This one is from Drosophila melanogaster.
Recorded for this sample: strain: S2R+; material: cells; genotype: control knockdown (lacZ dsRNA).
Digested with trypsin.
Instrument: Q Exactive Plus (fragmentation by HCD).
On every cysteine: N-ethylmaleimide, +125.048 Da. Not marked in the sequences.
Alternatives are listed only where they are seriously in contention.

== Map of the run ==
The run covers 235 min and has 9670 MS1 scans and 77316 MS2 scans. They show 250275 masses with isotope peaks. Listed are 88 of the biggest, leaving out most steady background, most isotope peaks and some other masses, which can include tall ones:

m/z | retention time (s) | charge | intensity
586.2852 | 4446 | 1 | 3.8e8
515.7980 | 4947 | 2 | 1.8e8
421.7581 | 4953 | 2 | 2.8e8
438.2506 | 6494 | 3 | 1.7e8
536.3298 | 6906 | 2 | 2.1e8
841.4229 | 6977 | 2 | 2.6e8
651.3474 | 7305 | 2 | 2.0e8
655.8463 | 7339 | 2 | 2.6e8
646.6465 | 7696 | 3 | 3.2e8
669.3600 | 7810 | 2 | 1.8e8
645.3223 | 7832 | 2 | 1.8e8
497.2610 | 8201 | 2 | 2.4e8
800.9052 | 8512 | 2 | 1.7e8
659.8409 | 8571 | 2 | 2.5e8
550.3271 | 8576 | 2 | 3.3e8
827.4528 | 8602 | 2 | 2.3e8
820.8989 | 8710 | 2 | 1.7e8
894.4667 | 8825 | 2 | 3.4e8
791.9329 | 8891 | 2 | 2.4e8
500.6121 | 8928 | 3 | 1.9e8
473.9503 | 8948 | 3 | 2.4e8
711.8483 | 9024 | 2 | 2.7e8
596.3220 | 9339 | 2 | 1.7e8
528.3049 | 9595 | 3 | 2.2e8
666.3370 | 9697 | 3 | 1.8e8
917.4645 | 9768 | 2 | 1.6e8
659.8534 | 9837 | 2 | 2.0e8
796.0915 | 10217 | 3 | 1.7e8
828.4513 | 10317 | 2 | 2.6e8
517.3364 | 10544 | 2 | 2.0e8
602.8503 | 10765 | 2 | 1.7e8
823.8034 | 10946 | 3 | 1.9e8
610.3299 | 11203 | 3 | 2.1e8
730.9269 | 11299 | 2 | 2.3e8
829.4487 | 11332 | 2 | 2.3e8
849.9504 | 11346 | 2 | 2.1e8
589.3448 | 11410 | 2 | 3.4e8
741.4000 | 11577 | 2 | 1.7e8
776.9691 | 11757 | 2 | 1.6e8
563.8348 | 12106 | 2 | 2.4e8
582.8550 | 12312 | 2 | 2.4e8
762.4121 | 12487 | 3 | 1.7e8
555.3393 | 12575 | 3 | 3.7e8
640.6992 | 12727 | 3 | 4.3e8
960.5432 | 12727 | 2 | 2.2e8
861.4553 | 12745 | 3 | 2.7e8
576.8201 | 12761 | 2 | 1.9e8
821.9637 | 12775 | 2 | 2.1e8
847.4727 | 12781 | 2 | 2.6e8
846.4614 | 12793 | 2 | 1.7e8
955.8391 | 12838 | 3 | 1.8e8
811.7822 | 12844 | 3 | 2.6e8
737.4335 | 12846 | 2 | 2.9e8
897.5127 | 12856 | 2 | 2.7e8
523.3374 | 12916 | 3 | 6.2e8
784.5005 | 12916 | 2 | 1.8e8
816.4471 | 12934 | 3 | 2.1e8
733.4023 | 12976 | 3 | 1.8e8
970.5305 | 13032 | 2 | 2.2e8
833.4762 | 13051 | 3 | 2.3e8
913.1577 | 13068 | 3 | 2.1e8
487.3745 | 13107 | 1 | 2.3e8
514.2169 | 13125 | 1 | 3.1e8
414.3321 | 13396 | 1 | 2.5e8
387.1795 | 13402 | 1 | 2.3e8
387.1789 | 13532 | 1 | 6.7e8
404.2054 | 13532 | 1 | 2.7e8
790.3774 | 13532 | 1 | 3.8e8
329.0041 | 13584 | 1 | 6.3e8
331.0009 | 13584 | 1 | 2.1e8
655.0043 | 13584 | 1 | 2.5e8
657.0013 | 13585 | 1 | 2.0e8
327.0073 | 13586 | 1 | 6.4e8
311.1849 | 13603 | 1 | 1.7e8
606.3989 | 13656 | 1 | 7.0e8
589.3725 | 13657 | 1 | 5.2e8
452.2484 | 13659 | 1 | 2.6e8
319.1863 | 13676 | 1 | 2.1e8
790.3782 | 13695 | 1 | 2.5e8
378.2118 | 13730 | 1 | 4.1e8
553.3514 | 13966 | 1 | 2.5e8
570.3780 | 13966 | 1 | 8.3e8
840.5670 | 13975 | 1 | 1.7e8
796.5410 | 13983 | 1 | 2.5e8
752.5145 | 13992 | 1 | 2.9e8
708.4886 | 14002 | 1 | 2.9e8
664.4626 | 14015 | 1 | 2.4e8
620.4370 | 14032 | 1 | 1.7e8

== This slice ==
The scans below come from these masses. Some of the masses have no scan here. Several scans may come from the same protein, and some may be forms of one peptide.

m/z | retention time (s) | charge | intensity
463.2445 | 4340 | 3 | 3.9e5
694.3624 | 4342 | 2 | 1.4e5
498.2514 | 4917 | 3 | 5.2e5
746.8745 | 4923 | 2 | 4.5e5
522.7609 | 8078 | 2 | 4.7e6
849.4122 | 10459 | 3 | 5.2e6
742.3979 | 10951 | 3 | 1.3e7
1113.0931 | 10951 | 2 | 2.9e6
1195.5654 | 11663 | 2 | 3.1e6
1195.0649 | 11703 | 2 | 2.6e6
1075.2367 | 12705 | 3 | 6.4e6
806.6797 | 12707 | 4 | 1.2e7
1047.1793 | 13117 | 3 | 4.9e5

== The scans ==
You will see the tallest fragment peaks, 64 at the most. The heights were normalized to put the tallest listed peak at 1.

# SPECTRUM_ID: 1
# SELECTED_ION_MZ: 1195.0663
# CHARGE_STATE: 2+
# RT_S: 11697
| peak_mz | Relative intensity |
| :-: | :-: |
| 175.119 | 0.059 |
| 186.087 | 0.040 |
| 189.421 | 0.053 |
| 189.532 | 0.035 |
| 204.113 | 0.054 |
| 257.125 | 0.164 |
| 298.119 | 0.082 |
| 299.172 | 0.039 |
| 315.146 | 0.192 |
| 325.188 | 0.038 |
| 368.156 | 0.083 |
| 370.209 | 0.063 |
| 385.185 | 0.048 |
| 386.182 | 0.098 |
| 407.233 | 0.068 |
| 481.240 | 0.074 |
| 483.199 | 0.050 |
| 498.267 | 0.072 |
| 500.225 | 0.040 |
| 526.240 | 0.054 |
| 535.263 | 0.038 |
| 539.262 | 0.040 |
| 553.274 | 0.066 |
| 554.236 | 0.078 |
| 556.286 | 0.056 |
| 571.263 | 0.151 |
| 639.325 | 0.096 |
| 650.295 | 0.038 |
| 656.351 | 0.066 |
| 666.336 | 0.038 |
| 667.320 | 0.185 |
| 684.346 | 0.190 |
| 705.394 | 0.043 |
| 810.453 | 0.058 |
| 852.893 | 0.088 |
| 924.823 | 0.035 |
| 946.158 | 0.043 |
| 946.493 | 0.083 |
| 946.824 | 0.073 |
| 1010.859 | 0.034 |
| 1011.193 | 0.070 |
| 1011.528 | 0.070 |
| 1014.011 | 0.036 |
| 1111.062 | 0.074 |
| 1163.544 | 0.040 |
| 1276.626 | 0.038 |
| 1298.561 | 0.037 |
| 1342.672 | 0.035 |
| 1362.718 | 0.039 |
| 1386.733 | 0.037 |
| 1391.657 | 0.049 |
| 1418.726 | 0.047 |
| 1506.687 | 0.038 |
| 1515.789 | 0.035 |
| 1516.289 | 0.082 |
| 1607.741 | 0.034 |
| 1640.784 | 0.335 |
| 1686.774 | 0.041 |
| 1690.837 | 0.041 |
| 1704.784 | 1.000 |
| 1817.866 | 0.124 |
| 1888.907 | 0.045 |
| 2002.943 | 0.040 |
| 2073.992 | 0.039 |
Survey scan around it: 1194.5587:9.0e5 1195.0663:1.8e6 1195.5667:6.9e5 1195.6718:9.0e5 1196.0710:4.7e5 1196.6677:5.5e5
Suggested sequence: WQANALPTDDLCTENAIM[Oxidation]LK as its M+1 isotope
Certainty: very high
Labelled peaks: y3+ (407.23), y6+ (705.39), y9+ (1163.54), y10+ (1276.63), y11+ (1391.66), y12+ (1506.69), y13+ (1607.74), y14+ (1704.78), y14++ (852.89), y15+ (1817.87), y16+ (1888.91), y17+ (2002.94), y18+ (2073.99), b2+ (315.15), b3+ (386.18), b4+ (500.23), b5+ (571.26), b6+ (684.35), y14-CH4SO+ (1640.78), y14-H2O+ (1686.77), b2-NH3+ (298.12), b4-NH3+ (483.20), b5-NH3+ (554.24), b6-H2O+ (666.34), b6-NH3+ (667.32), a6+ (656.35), int. AN (186.09), int. ANA (257.13), int. NAL (299.17), int. ANAL (370.21), int. QANA (385.19)

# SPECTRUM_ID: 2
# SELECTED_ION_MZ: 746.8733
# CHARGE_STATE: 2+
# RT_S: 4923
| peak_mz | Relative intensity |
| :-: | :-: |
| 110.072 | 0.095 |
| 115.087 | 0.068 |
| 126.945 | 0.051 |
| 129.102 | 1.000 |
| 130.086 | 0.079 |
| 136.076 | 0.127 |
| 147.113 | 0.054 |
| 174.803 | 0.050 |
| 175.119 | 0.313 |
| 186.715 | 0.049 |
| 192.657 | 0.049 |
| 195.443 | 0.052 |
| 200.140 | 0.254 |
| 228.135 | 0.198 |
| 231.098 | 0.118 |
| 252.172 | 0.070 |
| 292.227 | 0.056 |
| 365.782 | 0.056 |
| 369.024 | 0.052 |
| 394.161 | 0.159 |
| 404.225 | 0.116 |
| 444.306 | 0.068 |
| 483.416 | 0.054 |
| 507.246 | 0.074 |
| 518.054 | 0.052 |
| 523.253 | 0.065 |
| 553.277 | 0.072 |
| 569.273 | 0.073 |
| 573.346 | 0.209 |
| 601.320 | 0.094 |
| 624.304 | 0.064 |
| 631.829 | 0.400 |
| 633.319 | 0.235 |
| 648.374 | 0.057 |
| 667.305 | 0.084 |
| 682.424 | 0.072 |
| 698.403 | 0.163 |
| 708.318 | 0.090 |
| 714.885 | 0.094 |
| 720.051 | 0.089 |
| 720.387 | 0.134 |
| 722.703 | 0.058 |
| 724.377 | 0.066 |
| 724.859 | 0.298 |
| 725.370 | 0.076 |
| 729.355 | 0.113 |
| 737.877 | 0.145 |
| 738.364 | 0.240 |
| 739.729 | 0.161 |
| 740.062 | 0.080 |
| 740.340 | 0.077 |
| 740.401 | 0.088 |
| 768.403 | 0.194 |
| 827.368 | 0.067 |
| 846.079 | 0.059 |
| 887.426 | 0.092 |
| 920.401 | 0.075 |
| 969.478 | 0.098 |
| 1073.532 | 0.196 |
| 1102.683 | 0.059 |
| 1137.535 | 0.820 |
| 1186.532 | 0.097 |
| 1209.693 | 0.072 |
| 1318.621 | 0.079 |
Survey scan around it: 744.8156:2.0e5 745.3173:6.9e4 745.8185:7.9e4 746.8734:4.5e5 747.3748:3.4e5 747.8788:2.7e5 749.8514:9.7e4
Suggested sequence: TEYLSNPDERLR
Certainty: very high
Labelled peaks: y1+ (175.12), y3+ (444.31), y4+ (573.35), y10++ (631.83), b2+ (231.10), b3+ (394.16), b4+ (507.25), b6+ (708.32), b8+ (920.40), b11+ (1318.62), y6-NH3+ (768.40), y8-NH3+ (969.48), precursor-NH3++ (738.36), imm Y (136.08)

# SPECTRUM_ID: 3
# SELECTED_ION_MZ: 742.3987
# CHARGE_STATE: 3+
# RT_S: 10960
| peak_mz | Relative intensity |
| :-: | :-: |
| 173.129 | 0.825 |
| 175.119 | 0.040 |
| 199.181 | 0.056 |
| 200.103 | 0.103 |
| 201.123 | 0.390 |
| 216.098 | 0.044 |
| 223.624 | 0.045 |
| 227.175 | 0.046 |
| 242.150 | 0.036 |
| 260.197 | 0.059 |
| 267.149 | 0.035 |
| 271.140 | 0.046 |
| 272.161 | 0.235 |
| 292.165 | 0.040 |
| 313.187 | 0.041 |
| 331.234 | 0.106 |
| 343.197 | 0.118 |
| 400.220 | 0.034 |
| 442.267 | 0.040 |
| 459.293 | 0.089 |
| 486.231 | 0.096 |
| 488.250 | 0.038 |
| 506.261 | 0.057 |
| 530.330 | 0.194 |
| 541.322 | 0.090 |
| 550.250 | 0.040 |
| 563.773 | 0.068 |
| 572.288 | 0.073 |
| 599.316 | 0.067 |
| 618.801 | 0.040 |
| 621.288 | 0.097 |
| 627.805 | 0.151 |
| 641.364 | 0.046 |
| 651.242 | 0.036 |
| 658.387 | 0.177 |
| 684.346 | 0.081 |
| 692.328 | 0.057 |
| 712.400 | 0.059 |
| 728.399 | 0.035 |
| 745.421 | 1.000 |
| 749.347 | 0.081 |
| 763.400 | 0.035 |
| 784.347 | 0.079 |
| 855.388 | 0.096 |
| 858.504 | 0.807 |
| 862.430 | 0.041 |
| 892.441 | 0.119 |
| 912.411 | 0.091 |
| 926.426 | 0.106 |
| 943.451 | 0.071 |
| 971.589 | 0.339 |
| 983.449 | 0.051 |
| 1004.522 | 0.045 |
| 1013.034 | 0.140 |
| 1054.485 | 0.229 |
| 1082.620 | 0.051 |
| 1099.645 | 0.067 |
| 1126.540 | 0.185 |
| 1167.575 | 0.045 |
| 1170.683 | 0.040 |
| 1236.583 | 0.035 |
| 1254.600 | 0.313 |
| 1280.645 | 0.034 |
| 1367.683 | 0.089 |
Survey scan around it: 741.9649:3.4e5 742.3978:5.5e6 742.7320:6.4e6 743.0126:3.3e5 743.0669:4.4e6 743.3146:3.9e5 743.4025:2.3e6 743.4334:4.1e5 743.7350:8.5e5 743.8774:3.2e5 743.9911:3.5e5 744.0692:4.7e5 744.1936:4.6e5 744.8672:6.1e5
Suggested sequence: SIAAYKEEYAQLISQAQAIK
Certainty: very high
Labelled peaks: y2+ (260.20), y3+ (331.23), y4+ (459.29), y5+ (530.33), y6+ (658.39), y7+ (745.42), y8+ (858.50), y9+ (971.59), y10+ (1099.65), y11+ (1170.68), y18++ (1013.03), b2+ (201.12), b3+ (272.16), b4+ (343.20), b5+ (506.26), b7+ (763.40), b8+ (892.44), b10+ (1126.54), b10++ (563.77), b11+ (1254.60), b11++ (627.81), b12+ (1367.68), b12++ (684.35), y4-NH3+ (442.27), y6-NH3+ (641.36), y7-NH3+ (728.40), y10-NH3+ (1082.62), y10-H2O++ (541.32), y18-NH3++ (1004.52), b5-H2O+ (488.25), b11-H2O+ (1236.58), b11-H2O++ (618.80), a2+ (173.13), int. LI-CO (199.18), int. AQ (200.10), int. SQ (216.10), int. LI (227.18), int. QL (242.15), int. AQA (271.14), int. YK (292.17), int. AQL (313.19), int. ISQA (400.22), int. YKEE (550.25)

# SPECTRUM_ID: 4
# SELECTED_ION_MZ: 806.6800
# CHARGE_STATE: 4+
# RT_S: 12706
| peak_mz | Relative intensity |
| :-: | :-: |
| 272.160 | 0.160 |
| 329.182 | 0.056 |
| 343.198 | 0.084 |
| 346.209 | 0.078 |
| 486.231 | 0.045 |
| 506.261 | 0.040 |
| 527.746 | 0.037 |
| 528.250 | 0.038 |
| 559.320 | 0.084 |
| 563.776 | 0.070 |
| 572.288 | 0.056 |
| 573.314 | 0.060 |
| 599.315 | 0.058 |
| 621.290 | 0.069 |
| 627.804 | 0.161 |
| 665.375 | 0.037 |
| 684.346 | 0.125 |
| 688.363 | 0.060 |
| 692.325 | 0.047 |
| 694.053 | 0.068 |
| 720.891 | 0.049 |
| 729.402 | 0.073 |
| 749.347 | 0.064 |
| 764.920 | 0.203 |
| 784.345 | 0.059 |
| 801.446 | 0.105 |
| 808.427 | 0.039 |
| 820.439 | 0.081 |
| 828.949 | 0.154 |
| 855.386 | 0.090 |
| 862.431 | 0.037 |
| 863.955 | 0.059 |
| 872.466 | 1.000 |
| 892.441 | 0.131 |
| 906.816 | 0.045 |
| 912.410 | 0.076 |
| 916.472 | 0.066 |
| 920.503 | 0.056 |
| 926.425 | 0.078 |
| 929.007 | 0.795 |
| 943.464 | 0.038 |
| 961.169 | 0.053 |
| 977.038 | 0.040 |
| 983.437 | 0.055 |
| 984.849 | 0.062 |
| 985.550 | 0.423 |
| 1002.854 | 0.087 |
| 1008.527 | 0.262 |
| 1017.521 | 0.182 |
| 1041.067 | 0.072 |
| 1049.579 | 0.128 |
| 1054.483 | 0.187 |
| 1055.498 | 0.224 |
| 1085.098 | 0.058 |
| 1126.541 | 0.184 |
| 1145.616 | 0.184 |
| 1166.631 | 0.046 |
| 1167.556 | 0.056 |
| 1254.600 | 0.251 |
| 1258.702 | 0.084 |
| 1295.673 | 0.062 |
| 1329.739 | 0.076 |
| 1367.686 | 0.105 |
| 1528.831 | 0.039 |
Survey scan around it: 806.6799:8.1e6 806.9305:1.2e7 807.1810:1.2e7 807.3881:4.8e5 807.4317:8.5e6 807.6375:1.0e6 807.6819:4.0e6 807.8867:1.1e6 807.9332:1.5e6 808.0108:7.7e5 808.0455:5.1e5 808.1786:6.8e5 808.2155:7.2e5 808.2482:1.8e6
Relative to scan 3, the neutral mass is about 998.52 Da heavier. Shared peaks include that scan's b5+, b8+, b10+, b10++, b11+, b11++, b12+ and b12++. Shifted by that mass: that scan's y2+ to 1258.70 (y11+ here), y3+ to 1329.74 (y12+ here), y5+ to 1528.83 (y14+ here).
Suggested sequence: SIAAYKEEYAQLISQAQAIKTDLENVQAK
Certainty: very high
Labelled peaks: y3+ (346.21), y5+ (559.32), y6+ (688.36), y7+ (801.45), y8+ (916.47), y9+ (1017.52), y10+ (1145.62), y10++ (573.31), y11+ (1258.70), y12+ (1329.74), y12++ (665.38), y13++ (729.40), y14+ (1528.83), y14++ (764.92), y15++ (828.95), y16++ (872.47), y17++ (929.01), y18++ (985.55), y19++ (1049.58), y20++ (1085.10), y21++ (1166.63), y23++ (1295.67), y24+++ (906.82), y25+++ (961.17), y26+++ (984.85), y27+++ (1008.53), b3+ (272.16), b4+ (343.20), b5+ (506.26), b8+ (892.44), b9+ (1055.50), b9++ (528.25), b10+ (1126.54), b10++ (563.78), b11+ (1254.60), b11++ (627.80), b12+ (1367.69), b12++ (684.35), b22+++ (808.43), b27+++ (1002.85), y3-NH3+ (329.18), y13-NH3++ (720.89), y15-NH3++ (820.44), y16-NH3++ (863.96), y17-NH3++ (920.50), y18-NH3++ (977.04), y19-NH3++ (1041.07)

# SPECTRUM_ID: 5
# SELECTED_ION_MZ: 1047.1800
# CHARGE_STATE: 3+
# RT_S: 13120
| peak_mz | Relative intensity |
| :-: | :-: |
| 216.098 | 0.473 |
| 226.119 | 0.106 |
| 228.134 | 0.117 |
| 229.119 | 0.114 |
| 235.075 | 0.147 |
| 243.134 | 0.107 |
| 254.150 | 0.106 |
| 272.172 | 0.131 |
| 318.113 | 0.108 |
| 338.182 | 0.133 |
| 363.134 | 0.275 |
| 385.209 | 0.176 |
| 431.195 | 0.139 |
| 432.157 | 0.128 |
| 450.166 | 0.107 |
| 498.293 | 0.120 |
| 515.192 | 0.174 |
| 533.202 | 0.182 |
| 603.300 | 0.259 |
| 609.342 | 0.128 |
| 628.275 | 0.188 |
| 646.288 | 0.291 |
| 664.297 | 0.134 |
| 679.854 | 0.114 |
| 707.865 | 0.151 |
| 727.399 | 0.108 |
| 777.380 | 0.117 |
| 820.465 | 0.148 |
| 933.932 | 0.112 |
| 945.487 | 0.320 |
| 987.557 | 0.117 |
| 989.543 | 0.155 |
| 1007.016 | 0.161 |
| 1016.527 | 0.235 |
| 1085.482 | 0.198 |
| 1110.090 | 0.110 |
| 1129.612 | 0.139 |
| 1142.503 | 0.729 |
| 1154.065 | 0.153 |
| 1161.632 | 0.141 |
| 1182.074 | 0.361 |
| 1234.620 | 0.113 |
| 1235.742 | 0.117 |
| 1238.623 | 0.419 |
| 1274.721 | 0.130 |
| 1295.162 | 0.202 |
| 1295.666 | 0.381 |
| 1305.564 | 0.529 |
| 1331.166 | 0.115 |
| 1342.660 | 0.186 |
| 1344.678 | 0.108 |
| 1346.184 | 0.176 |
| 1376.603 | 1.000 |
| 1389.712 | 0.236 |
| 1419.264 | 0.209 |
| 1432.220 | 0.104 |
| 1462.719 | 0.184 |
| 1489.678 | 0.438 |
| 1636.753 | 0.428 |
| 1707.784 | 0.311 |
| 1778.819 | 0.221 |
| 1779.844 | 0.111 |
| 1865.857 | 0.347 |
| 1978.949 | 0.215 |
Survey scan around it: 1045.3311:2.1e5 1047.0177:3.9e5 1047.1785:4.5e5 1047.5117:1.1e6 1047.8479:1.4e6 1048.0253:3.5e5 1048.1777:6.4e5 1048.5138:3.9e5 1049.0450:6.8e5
Suggested sequence: SQM[Oxidation]STIIGDVLLSAAFIAYGGYFDQHYR
Certainty: very high
Labelled peaks: y2+ (338.18), y4+ (603.30), y8+ (1085.48), y9+ (1142.50), y10+ (1305.56), y11+ (1376.60), y12+ (1489.68), y13+ (1636.75), y14+ (1707.78), y15+ (1778.82), y16+ (1865.86), y17+ (1978.95), y21++ (1182.07), y22++ (1238.62), y23++ (1295.16), y26++ (1462.72), b2+ (216.10), b3+ (363.13), b4+ (450.17), b6+ (664.30), b7+ (777.38), b4-H2O+ (432.16), b5-H2O+ (533.20), b6-H2O+ (646.29), b13-NH3+ (1344.68), int. M[Oxidation]S (235.08), int. IGDV (385.21), y23++ iso1 (1295.67)

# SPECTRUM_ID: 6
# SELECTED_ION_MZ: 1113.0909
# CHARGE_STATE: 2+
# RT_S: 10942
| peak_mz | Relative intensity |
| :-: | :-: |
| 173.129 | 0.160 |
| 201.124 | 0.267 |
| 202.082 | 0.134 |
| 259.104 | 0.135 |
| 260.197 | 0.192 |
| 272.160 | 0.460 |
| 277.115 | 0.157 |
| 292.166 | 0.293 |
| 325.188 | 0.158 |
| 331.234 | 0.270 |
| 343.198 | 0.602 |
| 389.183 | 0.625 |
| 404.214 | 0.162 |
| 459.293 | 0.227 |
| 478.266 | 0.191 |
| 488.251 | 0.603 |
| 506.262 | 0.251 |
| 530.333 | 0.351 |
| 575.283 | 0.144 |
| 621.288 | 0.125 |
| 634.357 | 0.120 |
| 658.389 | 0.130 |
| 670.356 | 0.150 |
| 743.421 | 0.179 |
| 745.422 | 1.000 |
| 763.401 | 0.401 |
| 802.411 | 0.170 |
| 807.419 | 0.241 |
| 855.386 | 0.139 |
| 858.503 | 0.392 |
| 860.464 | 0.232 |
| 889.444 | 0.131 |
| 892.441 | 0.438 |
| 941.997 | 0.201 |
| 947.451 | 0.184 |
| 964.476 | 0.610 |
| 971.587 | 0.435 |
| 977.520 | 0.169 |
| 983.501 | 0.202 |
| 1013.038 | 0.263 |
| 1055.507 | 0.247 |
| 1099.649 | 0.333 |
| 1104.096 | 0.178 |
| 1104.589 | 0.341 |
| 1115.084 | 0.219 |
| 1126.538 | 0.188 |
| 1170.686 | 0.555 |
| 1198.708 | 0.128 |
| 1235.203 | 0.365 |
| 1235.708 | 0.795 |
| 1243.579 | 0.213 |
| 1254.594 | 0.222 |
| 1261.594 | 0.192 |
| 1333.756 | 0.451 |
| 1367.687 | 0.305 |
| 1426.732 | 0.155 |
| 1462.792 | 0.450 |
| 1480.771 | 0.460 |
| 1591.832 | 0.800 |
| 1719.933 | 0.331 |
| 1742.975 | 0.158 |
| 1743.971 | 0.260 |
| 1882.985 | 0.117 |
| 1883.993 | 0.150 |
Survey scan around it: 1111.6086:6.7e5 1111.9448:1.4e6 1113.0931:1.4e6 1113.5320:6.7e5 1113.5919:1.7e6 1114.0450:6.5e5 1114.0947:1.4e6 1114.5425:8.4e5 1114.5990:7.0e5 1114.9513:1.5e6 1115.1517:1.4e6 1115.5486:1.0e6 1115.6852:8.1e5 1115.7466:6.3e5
Same neutral mass as scan 3, at another charge and at about the same time. Shared peaks include that scan's y5+, y6+, y7+, y8+, y9+, y10+, y11+ and y18++.
Suggested sequence: SIAAYKEEYAQLISQAQAIK
Certainty: very high
Labelled peaks: y2+ (260.20), y3+ (331.23), y4+ (459.29), y5+ (530.33), y6+ (658.39), y7+ (745.42), y8+ (858.50), y9+ (971.59), y10+ (1099.65), y11+ (1170.69), y12+ (1333.76), y13+ (1462.79), y14+ (1591.83), y15+ (1719.93), y15++ (860.46), y16+ (1882.99), y16++ (942.00), y17++ (977.52), y18++ (1013.04), b2+ (201.12), b3+ (272.16), b4+ (343.20), b5+ (506.26), b6+ (634.36), b7+ (763.40), b8+ (892.44), b9+ (1055.51), b10+ (1126.54), b11+ (1254.59), b12+ (1367.69), b13+ (1480.77), b18++ (983.50), b4-H2O+ (325.19), b5-H2O+ (488.25), a2+ (173.13), a5+ (478.27), precursor-H2O++ (1104.10), precursor-NH3++ (1104.59), int. YK (292.17), y16+ iso1 (1883.99)

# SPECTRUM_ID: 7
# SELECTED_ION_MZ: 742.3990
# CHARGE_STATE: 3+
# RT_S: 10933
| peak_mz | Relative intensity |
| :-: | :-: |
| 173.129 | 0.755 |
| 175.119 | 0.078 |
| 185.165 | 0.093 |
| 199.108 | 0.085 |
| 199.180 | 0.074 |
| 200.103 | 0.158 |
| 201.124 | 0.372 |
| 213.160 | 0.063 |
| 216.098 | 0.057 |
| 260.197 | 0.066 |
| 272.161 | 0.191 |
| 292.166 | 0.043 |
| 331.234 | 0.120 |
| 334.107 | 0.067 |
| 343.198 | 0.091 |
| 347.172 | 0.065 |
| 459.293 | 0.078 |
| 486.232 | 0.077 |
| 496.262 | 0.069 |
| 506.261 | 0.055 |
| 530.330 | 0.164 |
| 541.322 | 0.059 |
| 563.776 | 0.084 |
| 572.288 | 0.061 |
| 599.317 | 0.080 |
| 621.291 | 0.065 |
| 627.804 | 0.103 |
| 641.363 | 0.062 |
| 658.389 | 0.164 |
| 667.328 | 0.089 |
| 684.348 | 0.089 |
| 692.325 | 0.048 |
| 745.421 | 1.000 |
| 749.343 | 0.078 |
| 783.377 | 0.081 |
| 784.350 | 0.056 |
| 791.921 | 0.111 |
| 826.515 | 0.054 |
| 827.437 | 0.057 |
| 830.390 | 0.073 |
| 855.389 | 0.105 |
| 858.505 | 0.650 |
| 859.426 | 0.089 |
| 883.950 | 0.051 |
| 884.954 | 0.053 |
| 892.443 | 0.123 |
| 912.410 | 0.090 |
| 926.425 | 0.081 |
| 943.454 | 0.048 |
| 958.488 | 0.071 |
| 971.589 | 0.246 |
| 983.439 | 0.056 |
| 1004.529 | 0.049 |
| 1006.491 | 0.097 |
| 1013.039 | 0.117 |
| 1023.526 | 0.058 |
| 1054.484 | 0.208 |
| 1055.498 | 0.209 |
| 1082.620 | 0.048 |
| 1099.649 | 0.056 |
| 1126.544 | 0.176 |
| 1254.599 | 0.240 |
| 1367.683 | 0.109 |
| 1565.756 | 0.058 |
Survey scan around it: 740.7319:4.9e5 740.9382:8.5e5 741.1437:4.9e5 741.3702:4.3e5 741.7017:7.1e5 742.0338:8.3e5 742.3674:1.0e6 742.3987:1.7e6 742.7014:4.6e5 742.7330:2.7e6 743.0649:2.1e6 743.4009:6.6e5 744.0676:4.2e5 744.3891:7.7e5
The same precursor as scan 3 and at about the same time. Shared peaks include that scan's y4+, y5+, y6+, y7+, y8+, y9+, y10+ and y18++.
Suggested sequence: SIAAYKEEYAQLISQAQAIK
Certainty: very high
Labelled peaks: y2+ (260.20), y3+ (331.23), y4+ (459.29), y5+ (530.33), y6+ (658.39), y7+ (745.42), y8+ (858.51), y9+ (971.59), y10+ (1099.65), y18++ (1013.04), b2+ (201.12), b3+ (272.16), b4+ (343.20), b5+ (506.26), b8+ (892.44), b9+ (1055.50), b10+ (1126.54), b10++ (563.78), b11+ (1254.60), b11++ (627.80), b12+ (1367.68), b12++ (684.35), b16++ (883.95), y6-NH3+ (641.36), y10-NH3+ (1082.62), y10-H2O++ (541.32), y18-NH3++ (1004.53), a2+ (173.13), int. AQ (200.10), int. SQ (216.10), int. YK (292.17)

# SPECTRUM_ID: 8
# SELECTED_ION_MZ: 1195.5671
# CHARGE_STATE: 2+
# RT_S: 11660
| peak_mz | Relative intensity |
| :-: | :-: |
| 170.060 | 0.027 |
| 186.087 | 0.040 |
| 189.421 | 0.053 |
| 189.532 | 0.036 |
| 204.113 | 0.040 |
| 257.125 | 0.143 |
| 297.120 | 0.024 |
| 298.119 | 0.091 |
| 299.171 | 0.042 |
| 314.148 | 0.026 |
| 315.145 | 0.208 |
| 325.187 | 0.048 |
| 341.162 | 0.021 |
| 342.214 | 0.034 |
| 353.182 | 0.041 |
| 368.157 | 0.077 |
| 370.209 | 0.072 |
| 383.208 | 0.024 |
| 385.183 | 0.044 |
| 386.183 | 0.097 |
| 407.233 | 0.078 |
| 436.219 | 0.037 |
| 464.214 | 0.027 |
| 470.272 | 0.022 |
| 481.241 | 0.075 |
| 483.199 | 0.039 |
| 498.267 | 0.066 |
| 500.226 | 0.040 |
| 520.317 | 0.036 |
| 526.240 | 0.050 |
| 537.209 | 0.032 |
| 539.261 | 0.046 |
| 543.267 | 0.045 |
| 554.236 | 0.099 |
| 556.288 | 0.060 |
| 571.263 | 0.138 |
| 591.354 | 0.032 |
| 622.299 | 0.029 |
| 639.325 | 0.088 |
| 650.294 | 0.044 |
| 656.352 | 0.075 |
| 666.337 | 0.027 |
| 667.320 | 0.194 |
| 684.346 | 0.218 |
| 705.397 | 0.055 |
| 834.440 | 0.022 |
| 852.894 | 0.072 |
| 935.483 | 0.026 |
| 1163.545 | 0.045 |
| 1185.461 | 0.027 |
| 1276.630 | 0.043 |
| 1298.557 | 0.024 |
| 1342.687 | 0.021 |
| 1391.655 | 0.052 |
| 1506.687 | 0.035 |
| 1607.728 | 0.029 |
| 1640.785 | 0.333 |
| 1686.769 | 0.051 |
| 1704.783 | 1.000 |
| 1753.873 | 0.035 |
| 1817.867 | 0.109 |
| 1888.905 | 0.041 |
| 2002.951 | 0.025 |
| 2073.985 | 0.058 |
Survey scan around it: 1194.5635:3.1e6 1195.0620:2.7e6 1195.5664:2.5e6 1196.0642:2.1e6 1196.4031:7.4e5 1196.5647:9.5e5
Suggested sequence: WQANALPTDDLCTENAIM[Oxidation]LK as its M+2 isotope
Certainty: very high
Labelled peaks: y3+ (407.23), y4+ (520.32), y5+ (591.35), y6+ (705.40), y7+ (834.44), y8+ (935.48), y9+ (1163.55), y10+ (1276.63), y11+ (1391.66), y12+ (1506.69), y13+ (1607.73), y14+ (1704.78), y14++ (852.89), y15+ (1817.87), y16+ (1888.91), y17+ (2002.95), y18+ (2073.99), b2+ (315.15), b3+ (386.18), b4+ (500.23), b5+ (571.26), b6+ (684.35), y14-CH4SO+ (1640.79), y14-H2O+ (1686.77), y15-CH4SO+ (1753.87), b2-NH3+ (298.12), b4-NH3+ (483.20), b5-NH3+ (554.24), b6-H2O+ (666.34), b6-NH3+ (667.32), a5+ (543.27), a6+ (656.35), int. AN (186.09), int. ANA (257.13), int. NAL (299.17), int. QAN (314.15), int. ANAL (370.21), int. QANA (385.18)

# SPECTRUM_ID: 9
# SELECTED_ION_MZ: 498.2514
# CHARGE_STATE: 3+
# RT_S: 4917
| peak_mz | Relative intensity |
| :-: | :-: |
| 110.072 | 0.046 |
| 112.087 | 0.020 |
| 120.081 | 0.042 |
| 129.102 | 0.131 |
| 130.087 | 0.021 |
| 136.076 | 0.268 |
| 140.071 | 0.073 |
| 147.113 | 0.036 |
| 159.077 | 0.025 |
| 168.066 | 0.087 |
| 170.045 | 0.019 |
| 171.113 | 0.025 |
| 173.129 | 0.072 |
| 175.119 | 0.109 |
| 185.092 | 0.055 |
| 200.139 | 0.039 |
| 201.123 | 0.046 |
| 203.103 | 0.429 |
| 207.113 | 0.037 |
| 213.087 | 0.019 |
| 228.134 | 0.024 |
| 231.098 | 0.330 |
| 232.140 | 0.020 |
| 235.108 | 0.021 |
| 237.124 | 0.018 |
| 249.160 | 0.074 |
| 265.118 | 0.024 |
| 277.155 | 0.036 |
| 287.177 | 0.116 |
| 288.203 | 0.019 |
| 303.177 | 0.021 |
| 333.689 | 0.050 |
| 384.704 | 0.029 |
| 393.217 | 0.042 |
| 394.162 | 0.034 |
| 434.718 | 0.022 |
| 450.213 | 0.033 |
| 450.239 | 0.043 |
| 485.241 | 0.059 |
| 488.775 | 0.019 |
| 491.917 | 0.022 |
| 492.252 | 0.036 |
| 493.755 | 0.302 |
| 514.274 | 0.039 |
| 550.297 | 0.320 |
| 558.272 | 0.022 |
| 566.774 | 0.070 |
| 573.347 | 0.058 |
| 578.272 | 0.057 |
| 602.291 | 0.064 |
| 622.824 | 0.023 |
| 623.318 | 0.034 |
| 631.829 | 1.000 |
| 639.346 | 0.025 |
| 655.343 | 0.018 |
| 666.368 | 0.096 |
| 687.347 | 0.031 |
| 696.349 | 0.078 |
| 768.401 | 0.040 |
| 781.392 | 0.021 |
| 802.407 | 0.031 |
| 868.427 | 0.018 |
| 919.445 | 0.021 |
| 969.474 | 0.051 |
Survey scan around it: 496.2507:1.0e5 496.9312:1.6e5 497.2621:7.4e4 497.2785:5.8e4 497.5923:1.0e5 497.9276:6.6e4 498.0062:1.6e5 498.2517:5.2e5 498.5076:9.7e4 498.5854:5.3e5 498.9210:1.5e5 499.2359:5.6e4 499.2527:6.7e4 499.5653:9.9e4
The same neutral mass as scan 2, in a different charge state and at about the same time. Shared peaks include scan 2's b2+, b3+, y1+, y4+ and y10++.
Suggested sequence: TEYLSNPDERLR
Certainty: very high
Labelled peaks: y1+ (175.12), y2+ (288.20), y4+ (573.35), y4++ (287.18), y6++ (393.22), y7++ (450.24), y8++ (493.76), y9++ (550.30), y10++ (631.83), y11++ (696.35), b2+ (231.10), b3+ (394.16), y6-NH3+ (768.40), y6-NH3++ (384.70), y8-NH3+ (969.47), y8-NH3++ (485.24), y10-H2O++ (622.82), y10-NH3++ (623.32), y11-H2O++ (687.35), b2-H2O+ (213.09), a2+ (203.10), precursor-H2O+++ (492.25), int. LS-CO (173.13), int. LS (201.12), int. YL-CO (249.16), int. YL (277.16), imm R-NH3 (112.09), imm Y (136.08)

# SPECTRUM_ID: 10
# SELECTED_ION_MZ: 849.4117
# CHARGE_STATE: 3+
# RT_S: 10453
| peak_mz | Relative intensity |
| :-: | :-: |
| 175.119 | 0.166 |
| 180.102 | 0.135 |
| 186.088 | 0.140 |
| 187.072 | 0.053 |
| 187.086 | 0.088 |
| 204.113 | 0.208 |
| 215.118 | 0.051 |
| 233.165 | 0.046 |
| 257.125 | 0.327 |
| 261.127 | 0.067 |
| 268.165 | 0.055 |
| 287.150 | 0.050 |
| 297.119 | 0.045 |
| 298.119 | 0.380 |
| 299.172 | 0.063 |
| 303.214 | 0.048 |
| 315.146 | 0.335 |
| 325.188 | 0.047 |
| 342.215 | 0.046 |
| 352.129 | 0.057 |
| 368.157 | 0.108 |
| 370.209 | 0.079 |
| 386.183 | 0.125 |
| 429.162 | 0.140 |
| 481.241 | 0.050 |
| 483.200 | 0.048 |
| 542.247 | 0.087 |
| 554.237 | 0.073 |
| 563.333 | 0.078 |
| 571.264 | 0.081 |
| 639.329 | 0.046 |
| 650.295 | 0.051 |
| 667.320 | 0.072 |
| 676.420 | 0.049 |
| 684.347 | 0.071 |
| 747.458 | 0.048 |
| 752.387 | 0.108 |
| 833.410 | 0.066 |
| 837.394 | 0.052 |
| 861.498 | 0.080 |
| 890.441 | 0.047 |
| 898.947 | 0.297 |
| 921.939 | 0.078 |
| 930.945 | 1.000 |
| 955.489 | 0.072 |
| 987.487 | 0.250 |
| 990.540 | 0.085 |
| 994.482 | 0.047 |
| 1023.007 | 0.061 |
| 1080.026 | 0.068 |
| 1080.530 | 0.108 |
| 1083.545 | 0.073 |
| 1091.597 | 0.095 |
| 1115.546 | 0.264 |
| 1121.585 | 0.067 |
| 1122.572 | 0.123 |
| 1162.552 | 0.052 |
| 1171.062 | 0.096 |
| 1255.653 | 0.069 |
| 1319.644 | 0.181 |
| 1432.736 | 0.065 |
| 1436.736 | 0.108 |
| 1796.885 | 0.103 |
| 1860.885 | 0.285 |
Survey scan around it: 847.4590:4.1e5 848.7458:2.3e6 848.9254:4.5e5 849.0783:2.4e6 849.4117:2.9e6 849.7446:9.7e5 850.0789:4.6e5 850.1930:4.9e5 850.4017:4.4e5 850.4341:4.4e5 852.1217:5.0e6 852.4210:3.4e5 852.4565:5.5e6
Suggested sequence: WQANALPTDDLCTENAIM[Oxidation]LKR as its M+2 isotope
Certainty: very high
Labelled peaks: y1+ (175.12), y2+ (303.21), y4+ (563.33), y5+ (676.42), y6+ (747.46), y7+ (861.50), y8+ (990.54), y9+ (1091.60), y10+ (1319.64), y11+ (1432.74), y15+ (1860.89), y15++ (930.95), y16++ (987.49), y17++ (1023.01), y18++ (1080.03), y19++ (1115.55), b2+ (315.15), b3+ (386.18), b5+ (571.26), b6+ (684.35), y10-CH4SO+ (1255.65), y15-CH4SO+ (1796.89), y15-CH4SO++ (898.95), y15-H2O++ (921.94), y16-CH4SO++ (955.49), y19-CH4SO++ (1083.55), y20-NH3++ (1171.06), b2-NH3+ (298.12), b4-NH3+ (483.20), b5-NH3+ (554.24), b6-NH3+ (667.32), a2+ (287.15), int. AN (186.09), int. ANA (257.13), int. IM[Oxidation] (261.13), int. NAL (299.17), int. ANAL (370.21), int. PTDD (429.16), int. PTDDL (542.25), y18++ iso1 (1080.53)

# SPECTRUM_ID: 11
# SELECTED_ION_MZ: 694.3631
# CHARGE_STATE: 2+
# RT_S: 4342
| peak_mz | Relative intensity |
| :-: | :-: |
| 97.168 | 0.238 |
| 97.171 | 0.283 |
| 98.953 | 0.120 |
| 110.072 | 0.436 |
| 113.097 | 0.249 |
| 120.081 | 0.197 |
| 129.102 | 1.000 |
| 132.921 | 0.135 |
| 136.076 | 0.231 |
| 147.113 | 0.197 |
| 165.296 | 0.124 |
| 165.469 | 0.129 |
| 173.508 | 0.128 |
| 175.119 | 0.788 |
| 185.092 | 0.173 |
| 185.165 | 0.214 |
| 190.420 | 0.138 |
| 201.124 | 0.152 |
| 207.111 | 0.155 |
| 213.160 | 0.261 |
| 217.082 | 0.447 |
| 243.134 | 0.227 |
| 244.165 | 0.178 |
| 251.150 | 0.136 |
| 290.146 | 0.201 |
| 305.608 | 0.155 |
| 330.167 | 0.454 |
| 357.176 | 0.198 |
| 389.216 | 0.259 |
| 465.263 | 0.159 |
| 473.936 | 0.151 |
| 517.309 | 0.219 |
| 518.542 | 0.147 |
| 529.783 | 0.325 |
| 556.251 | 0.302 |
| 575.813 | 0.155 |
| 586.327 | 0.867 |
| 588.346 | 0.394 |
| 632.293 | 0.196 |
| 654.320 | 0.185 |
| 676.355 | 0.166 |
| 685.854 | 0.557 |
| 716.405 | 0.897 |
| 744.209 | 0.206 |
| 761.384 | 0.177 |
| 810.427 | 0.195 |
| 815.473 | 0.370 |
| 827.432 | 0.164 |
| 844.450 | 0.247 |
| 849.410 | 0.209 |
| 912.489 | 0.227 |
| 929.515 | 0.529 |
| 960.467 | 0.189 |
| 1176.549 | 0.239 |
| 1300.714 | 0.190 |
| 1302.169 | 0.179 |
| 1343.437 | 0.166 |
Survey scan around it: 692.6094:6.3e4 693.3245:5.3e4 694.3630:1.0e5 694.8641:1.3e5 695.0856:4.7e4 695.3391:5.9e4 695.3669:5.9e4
Suggested sequence: TDLENVQAKVDR
Certainty: very high
Labelled peaks: y1+ (175.12), y2+ (290.15), y3+ (389.22), y4+ (517.31), y5+ (588.35), y6+ (716.41), y7+ (815.47), y8+ (929.52), y8++ (465.26), y9++ (529.78), y10++ (586.33), b2+ (217.08), b3+ (330.17), y8-NH3+ (912.49), precursor-NH3++ (685.85), int. LE (243.13), int. LEN (357.18)

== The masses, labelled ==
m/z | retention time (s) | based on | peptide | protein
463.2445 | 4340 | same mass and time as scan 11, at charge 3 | TDLENVQAKVDR | Dhc64C
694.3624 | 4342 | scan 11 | TDLENVQAKVDR | Dhc64C
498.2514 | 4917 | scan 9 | TEYLSNPDERLR | Dhc64C
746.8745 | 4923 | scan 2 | TEYLSNPDERLR | Dhc64C
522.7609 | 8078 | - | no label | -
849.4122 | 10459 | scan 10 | WQANALPTDDLCTENAIM[Oxidation]LKR as its M+2 isotope | Dhc64C
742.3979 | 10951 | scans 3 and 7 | SIAAYKEEYAQLISQAQAIK | Dhc64C
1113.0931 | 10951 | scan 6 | SIAAYKEEYAQLISQAQAIK | Dhc64C
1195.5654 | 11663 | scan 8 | WQANALPTDDLCTENAIM[Oxidation]LK as its M+2 isotope | Dhc64C
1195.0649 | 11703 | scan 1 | WQANALPTDDLCTENAIM[Oxidation]LK as its M+1 isotope | Dhc64C
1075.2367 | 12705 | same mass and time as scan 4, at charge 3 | SIAAYKEEYAQLISQAQAIKTDLENVQAK | Dhc64C
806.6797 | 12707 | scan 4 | SIAAYKEEYAQLISQAQAIKTDLENVQAK | Dhc64C
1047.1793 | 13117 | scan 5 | SQM[Oxidation]STIIGDVLLSAAFIAYGGYFDQHYR | Dhc64C

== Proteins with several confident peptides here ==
- Scans 1, 2, 3, 4, 5, 6, 7, 8, 9, 10 and 11: 7 peptides of Dynein heavy chain, cytoplasmic (Dhc64C, P37276). These scans cover residues 3429-3460, 3484-3511 and 3536-3568 of its 4639 residues.